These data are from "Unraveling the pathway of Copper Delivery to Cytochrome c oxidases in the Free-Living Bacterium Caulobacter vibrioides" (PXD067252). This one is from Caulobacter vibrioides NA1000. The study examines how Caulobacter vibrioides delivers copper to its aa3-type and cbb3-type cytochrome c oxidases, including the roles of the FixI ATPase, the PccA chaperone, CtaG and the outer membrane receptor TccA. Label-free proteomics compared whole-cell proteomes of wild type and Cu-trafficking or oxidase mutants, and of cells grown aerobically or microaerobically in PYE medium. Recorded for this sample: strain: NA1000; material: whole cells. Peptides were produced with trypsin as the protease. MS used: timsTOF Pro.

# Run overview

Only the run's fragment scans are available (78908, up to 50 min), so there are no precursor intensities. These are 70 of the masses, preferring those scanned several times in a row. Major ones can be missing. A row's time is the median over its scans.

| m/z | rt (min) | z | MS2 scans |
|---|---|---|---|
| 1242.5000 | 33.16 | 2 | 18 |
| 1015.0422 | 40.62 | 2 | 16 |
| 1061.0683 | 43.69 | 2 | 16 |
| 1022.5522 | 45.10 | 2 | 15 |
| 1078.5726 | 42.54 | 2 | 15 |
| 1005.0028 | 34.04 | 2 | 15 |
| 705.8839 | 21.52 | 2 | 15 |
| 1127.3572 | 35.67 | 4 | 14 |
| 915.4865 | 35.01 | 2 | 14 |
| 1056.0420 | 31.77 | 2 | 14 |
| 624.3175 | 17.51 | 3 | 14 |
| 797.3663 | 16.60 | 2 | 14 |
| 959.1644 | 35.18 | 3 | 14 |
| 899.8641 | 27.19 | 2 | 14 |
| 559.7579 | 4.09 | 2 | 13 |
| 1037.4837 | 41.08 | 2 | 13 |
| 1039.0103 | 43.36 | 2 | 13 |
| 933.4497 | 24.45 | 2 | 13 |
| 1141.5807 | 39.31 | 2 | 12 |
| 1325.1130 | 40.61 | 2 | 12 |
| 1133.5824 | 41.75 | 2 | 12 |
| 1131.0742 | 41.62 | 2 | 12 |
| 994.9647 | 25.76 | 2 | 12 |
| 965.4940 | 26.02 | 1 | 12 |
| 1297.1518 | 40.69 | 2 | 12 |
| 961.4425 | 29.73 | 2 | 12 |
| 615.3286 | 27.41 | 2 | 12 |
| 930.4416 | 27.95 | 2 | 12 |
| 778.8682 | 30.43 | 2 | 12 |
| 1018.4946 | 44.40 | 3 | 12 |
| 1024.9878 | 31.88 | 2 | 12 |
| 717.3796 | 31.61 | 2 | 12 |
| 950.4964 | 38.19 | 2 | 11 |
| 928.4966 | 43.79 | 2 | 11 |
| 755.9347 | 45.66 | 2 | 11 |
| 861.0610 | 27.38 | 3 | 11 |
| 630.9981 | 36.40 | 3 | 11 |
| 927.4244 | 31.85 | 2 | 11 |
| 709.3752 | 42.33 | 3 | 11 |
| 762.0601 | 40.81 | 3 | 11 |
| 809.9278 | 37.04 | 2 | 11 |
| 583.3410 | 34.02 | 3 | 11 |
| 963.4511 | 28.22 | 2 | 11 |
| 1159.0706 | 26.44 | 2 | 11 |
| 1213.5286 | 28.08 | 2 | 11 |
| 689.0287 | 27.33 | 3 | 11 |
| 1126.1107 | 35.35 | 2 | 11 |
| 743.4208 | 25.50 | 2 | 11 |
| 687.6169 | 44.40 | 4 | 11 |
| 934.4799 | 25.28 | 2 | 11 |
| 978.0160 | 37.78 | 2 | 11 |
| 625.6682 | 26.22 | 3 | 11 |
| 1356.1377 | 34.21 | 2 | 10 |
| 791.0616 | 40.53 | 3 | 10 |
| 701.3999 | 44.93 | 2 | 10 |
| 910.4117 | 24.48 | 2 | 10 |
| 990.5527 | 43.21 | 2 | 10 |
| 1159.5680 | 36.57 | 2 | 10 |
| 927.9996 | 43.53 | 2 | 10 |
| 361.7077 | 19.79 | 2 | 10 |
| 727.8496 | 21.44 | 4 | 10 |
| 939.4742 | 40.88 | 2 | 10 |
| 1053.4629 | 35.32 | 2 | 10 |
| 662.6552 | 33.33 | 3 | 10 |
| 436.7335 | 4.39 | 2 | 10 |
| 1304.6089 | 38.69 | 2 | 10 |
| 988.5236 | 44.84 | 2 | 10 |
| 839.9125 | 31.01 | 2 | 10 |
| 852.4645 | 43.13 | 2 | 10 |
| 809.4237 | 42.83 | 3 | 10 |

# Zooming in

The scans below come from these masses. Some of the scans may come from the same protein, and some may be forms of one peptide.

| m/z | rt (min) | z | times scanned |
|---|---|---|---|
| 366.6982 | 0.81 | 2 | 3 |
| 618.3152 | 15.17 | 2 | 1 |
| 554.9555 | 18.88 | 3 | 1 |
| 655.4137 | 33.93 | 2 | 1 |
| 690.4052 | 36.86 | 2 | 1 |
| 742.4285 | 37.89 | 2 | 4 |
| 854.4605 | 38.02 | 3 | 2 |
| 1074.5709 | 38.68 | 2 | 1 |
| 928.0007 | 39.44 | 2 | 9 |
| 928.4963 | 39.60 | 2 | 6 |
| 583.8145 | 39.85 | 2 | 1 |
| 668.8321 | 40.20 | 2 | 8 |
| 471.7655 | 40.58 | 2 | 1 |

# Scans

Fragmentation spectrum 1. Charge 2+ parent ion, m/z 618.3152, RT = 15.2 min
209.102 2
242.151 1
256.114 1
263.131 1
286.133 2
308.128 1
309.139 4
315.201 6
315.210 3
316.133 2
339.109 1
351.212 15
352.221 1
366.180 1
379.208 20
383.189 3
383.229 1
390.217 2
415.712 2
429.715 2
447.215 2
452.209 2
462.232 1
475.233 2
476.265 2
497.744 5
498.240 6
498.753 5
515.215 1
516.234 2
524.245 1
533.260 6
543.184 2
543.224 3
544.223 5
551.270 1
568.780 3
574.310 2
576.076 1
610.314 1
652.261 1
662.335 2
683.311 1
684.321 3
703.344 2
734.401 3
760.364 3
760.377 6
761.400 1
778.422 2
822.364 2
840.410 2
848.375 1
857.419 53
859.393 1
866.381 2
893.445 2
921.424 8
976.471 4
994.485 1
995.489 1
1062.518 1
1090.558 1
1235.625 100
What each peak is: nothing assigned
Call: none found

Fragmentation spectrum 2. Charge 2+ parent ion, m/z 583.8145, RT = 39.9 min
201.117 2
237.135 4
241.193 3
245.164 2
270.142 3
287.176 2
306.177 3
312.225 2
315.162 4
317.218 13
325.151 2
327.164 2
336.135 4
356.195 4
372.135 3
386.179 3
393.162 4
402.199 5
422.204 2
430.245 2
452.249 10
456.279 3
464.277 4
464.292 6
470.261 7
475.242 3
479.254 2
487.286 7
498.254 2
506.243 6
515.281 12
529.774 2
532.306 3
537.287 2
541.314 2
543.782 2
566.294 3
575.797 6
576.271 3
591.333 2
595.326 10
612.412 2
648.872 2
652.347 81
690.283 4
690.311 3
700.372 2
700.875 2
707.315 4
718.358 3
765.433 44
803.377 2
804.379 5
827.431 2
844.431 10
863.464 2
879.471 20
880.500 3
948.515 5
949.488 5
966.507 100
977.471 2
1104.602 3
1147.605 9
What each peak is: nothing assigned
Call: unknown

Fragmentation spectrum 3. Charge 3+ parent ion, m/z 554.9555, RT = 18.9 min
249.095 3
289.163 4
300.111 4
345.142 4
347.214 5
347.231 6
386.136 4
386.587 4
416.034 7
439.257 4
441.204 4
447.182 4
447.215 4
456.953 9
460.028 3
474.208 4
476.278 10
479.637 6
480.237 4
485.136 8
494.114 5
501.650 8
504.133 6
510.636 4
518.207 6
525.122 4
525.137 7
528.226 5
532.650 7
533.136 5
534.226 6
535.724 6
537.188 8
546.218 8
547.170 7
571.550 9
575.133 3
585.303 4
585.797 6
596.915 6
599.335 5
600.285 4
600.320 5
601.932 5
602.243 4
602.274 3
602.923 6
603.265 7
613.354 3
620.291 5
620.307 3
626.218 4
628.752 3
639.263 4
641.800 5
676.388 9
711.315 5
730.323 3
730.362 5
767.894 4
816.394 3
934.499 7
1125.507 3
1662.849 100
What each peak is: 347.231 y3; 476.278 y4; 676.388 y6; 474.208 b4; 602.274 b5; 730.362 b6; 1662.849 precursor
Call: MDRAQKQESIESLK
Certainty: fairly confident
Protein: Large ribosomal subunit protein uL10 (rplJ, B8GZW1)

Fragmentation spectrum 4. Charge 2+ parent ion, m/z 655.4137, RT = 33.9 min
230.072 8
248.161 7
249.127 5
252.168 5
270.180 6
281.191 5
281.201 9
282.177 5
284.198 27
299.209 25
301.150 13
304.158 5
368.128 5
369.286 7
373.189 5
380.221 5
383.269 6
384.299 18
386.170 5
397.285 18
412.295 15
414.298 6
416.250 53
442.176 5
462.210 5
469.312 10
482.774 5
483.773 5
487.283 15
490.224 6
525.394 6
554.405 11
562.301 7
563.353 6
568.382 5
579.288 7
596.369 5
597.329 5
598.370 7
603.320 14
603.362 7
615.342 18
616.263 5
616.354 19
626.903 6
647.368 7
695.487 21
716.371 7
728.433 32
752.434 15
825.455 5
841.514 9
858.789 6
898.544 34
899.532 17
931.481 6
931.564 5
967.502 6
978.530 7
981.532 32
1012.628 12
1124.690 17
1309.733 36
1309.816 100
What each peak is: 248.161 y2; 416.250 y4; 487.283 y5; 615.342 y6; 728.433 y7; 841.514 y8; 898.544 y9; 1124.690 y11; 626.903 y12^2; 299.209 b3; 412.295 b4; 469.312 b5; 695.487 b7; 597.329 y6-H2O; 281.201 b3-H2O; 282.177 b3-NH3; 384.299 a4; 1309.816 precursor; 284.198 LIG internal
Call: GKLIGLIQAPATK
Certainty: confident
Protein: Large ribosomal subunit protein uL10 (rplJ, B8GZW1)

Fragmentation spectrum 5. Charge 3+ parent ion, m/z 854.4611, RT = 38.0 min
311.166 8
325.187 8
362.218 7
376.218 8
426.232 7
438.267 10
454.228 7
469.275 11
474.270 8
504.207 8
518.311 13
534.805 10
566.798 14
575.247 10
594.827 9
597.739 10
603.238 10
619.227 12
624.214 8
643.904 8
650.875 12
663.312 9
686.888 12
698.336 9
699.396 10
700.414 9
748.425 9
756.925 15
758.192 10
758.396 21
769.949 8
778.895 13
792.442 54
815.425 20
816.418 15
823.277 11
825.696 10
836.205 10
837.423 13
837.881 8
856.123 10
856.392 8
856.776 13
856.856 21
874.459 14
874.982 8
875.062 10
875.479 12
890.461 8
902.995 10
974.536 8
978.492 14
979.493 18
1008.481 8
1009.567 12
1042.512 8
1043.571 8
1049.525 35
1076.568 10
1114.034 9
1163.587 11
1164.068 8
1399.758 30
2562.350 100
What each peak is: 376.218 y4; 758.396 y8; 815.425 y9; 978.492 y10; 1049.525 y11; 974.536 b9; 566.798 b11^2; 1399.758 b14; 756.925 b15^2; 792.442 b16^2; 454.228 b5-NH3; 325.187 GPVA internal
Call: LGDKGDKLFTGPVAIAYGPDAVSAAK
Certainty: fairly confident
Protein: Large ribosomal subunit protein uL10 (rplJ, B8GZW1)

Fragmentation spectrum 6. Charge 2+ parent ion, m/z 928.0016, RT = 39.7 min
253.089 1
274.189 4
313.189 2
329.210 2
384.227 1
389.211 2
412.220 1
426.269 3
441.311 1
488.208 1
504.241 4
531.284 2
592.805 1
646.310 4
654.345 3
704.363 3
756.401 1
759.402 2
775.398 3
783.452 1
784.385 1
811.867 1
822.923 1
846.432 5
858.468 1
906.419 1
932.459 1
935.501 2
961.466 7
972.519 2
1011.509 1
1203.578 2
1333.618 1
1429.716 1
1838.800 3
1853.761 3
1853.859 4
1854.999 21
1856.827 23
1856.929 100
What each peak is: 274.189 y2; 531.284 y5; 646.310 y6; 759.402 y7; 858.468 y8; 972.519 y9; 1429.716 y13; 426.269 b5; 592.805 y11-NH3^2; 756.401 y14-NH3^2; 1854.999 precursor
Call: IVGGVLDQTNVLDEAGVR
Certainty: fairly confident
Protein: Large ribosomal subunit protein uL10 (rplJ, B8GZW1)

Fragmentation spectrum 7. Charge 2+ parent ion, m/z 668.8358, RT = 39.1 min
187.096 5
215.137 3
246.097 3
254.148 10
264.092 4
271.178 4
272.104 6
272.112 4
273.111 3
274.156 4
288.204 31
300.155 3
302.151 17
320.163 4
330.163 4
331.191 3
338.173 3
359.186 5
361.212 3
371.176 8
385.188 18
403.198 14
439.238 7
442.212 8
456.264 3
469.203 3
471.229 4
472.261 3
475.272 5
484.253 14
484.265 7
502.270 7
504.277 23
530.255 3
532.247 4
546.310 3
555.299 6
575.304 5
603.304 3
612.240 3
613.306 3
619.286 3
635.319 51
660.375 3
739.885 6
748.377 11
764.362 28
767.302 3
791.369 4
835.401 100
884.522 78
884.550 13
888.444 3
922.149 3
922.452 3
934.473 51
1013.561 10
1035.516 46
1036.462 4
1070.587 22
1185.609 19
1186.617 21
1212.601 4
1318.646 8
What each peak is: 288.204 y2; 504.277 y4; 635.319 y5; 764.362 y6; 835.401 y7; 934.473 y8; 1035.516 y9; 302.151 b3; 403.198 b4; 502.270 b5; 271.178 y2-NH3; 385.188 b4-H2O; 484.253 b5-H2O; 555.299 b6-H2O; 274.156 a3; 215.137 LT internal; 300.155 VAE internal
Call: MGLTVAEMTDLR
Certainty: confident
Protein: Large ribosomal subunit protein uL10 (rplJ, B8GZW1)

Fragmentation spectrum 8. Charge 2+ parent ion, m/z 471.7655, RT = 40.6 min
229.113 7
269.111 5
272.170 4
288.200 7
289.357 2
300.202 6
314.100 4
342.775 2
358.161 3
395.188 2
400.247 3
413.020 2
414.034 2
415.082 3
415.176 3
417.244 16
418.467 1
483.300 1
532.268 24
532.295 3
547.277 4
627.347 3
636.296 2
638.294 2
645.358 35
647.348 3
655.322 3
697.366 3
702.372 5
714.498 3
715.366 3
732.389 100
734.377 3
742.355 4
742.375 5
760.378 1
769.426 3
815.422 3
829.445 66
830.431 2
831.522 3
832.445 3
What each peak is: 288.200 y2; 417.244 y3; 532.268 y4; 645.358 y5; 732.389 y6; 829.445 y7; 655.322 b6; 627.347 y5-H2O; 715.366 y6-NH3; 358.161 LDE internal
Call: LPSLDELR
Certainty: confident
Protein: Large ribosomal subunit protein uL10 (rplJ, B8GZW1)

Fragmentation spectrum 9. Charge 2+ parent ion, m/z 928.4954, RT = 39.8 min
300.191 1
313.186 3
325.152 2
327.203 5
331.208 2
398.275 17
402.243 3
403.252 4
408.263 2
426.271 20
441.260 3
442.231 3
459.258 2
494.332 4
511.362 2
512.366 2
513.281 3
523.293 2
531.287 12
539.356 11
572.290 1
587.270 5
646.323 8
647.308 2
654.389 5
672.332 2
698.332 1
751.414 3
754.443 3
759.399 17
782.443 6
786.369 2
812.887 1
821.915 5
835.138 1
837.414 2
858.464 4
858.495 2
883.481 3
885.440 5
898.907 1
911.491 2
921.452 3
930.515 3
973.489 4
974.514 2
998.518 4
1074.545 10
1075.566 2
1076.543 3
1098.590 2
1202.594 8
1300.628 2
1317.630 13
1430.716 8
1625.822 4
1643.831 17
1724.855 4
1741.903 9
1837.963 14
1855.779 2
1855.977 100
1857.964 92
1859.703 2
Against scan 6, this peptide measures about 0.99 Da heavier. Recurring here: scan 6's b5, y5, y6, y7 and y8. Moved by the same mass: that scan's y9 to 973.489, y13 to 1430.716.
What each peak is: 331.208 y3; 402.243 y4; 531.287 y5; 646.323 y6; 759.399 y7; 858.464 y8; 973.489 y9; 1074.545 y10; 1202.594 y11; 1317.630 y12; 1430.716 y13; 1643.831 y16; 327.203 b4; 426.271 b5; 539.356 b6; 654.389 b7; 782.443 b8; 883.481 b9; 998.518 b10; 513.281 y5-H2O; 1625.822 y16-H2O; 1724.855 y17-H2O; 408.263 b5-H2O; 398.275 a5; 511.362 a6; 754.443 a8; 1855.977 precursor; 313.186 VGGV internal
Call: IVGGVLDQTN(+0.98)VLDEAGVR
Certainty: confident
Protein: Large ribosomal subunit protein uL10 (rplJ, B8GZW1)

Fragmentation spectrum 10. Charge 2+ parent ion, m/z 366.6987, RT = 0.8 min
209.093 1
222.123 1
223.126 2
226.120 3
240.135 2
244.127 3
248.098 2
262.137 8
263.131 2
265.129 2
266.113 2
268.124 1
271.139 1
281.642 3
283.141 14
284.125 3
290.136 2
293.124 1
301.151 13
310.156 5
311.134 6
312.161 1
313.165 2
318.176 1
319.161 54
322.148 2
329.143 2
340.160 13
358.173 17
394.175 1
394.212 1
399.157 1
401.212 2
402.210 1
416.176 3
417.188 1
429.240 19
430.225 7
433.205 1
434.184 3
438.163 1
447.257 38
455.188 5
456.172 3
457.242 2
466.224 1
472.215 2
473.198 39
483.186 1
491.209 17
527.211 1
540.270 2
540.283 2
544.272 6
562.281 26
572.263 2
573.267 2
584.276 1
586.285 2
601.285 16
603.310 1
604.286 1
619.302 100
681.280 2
What each peak is: 262.137 y2; 319.161 y3; 447.257 y4; 562.281 y5; 281.642 y5^2; 619.302 y6; 310.156 y6^2; 586.285 b6; 244.127 y2-H2O; 301.151 y3-H2O; 429.240 y4-H2O; 430.225 y4-NH3; 544.272 y5-H2O; 601.285 y6-H2O; 358.173 GDKG internal; 416.176 DKGD internal
Call: LGDKGDK
Certainty: confident
Protein: Large ribosomal subunit protein uL10 (rplJ, B8GZW1)

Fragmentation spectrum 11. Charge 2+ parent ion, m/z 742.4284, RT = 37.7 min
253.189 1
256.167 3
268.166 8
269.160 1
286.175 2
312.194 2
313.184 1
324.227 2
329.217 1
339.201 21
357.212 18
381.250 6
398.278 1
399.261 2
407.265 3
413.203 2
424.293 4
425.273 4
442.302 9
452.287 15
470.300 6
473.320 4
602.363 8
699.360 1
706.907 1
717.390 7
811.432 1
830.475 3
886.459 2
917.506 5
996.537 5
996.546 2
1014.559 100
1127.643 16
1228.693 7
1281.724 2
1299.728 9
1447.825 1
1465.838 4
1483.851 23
What each peak is: 473.320 y4; 602.363 y5; 717.390 y6; 830.475 y7; 917.506 y8; 1014.559 y9; 1127.643 y10; 1228.693 y11; 1299.728 y12; 706.907 y13^2; 256.167 b3; 357.212 b4; 470.300 b5; 996.546 y9-H2O; 1281.724 y12-H2O; 339.201 b4-H2O; 452.287 b5-H2O; 329.217 a4; 442.302 a5; 1483.851 precursor; 268.166 LAT-H2O internal; 286.175 LAT internal; 312.194 TLP internal; 399.261 LATL internal; 413.203 PSLD internal
Call: ALATLPSLDELRGK
Certainty: confident
Protein: Large ribosomal subunit protein uL10 (rplJ, B8GZW1)

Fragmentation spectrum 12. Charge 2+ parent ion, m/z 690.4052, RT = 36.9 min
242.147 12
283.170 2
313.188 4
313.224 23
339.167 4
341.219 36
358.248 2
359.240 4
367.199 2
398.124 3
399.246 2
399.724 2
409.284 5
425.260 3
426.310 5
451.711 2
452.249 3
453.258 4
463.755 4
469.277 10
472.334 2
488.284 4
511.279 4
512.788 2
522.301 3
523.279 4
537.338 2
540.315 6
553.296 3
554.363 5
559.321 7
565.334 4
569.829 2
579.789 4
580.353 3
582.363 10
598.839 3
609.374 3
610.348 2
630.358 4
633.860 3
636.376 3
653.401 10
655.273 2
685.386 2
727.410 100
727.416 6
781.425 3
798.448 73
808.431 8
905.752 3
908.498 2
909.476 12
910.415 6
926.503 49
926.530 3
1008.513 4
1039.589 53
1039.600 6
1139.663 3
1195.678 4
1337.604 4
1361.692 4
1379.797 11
What each peak is: 359.240 y3; 488.284 y4; 559.321 y5; 630.358 y6; 727.410 y7; 798.448 y8; 399.724 y8^2; 926.503 y9; 463.755 y9^2; 1039.589 y10; 569.829 y11^2; 1195.678 y12; 633.860 y13^2; 242.147 b3; 341.219 b4; 582.363 b6; 653.401 b7; 781.425 y8-NH3; 909.476 y9-NH3; 565.334 b6-NH3; 636.376 b7-NH3; 313.224 a4; 554.363 a6; 1379.797 precursor; 313.188 LQA internal; 553.296 PAAQ(+0.98)LA internal
Call: IAGVLQAPAAQ(+0.98)LAR
Certainty: confident
Protein: Large ribosomal subunit protein uL10 (rplJ, B8GZW1)

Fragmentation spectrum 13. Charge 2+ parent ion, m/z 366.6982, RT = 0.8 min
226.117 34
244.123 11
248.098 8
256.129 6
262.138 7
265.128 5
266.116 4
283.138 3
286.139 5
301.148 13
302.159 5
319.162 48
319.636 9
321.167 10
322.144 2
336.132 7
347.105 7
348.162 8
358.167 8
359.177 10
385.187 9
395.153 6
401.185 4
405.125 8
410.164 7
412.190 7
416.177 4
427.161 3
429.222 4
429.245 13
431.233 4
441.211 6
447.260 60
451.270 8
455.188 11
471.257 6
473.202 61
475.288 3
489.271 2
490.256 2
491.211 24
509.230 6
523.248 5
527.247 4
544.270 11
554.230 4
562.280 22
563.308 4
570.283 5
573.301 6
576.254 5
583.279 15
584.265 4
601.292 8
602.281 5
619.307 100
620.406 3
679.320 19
Same precursor as scan 10 and at about the same time. Shared peaks include scan 10's y2, y3, y4, y5 and y6.
What each peak is: 262.138 y2; 319.162 y3; 447.260 y4; 562.280 y5; 619.307 y6; 286.139 b3; 471.257 b5; 301.148 y3-H2O; 429.245 y4-H2O; 544.270 y5-H2O; 601.292 y6-H2O; 602.281 y6-NH3; 416.177 DKGD internal
Call: LGDKGDK
Certainty: confident
Protein: Large ribosomal subunit protein uL10 (rplJ, B8GZW1)

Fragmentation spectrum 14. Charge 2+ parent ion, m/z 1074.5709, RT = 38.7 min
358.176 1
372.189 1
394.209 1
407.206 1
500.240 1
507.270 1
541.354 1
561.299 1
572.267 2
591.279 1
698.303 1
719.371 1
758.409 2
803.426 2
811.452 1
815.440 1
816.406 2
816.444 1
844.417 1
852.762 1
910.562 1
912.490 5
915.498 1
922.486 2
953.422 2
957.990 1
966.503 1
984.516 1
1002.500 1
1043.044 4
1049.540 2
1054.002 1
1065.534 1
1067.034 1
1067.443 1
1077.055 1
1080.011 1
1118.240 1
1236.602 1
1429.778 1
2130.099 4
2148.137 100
Compared with scan 5, this peptide measures about 413.23 Da lighter. Recurring here: scan 5's y8, y9 and y11. Moved by the same mass: that scan's b9 to 561.299 (b5 here).
What each peak is: 758.409 y8; 815.440 y9; 1049.540 y11; 1429.778 y15; 561.299 b5; 719.371 b7; 816.444 b8; 915.498 b9; 2148.137 precursor
Call: GDKLFTGPVAIAYGPDAVSAAK
Certainty: fairly confident
Protein: Large ribosomal subunit protein uL10 (rplJ, B8GZW1)

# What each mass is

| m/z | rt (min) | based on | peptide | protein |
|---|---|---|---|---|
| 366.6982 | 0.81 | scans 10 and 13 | LGDKGDK | rplJ |
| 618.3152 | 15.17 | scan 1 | unlabelled | - |
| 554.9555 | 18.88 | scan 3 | MDRAQKQESIESLK | rplJ |
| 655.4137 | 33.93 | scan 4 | GKLIGLIQAPATK | rplJ |
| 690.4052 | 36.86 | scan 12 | IAGVLQAPAAQ(+0.98)LAR | rplJ |
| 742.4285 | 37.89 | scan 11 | ALATLPSLDELRGK | rplJ |
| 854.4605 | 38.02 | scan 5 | LGDKGDKLFTGPVAIAYGPDAVSAAK | rplJ |
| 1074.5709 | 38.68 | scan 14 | GDKLFTGPVAIAYGPDAVSAAK | rplJ |
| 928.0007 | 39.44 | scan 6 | IVGGVLDQTNVLDEAGVR | rplJ |
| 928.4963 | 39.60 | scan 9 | IVGGVLDQTN(+0.98)VLDEAGVR | rplJ |
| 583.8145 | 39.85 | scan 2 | unlabelled | - |
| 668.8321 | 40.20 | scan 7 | MGLTVAEMTDLR | rplJ |
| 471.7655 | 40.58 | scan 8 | LPSLDELR | rplJ |

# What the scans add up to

- Scans 3, 4, 5, 6, 7, 8, 9, 10, 11, 12, 13 and 14: 10 peptides of Large ribosomal subunit protein uL10 (rplJ, B8GZW1). These scans cover residues 1-14, 29-40, 66-91 and 105-161 of its 172 residues.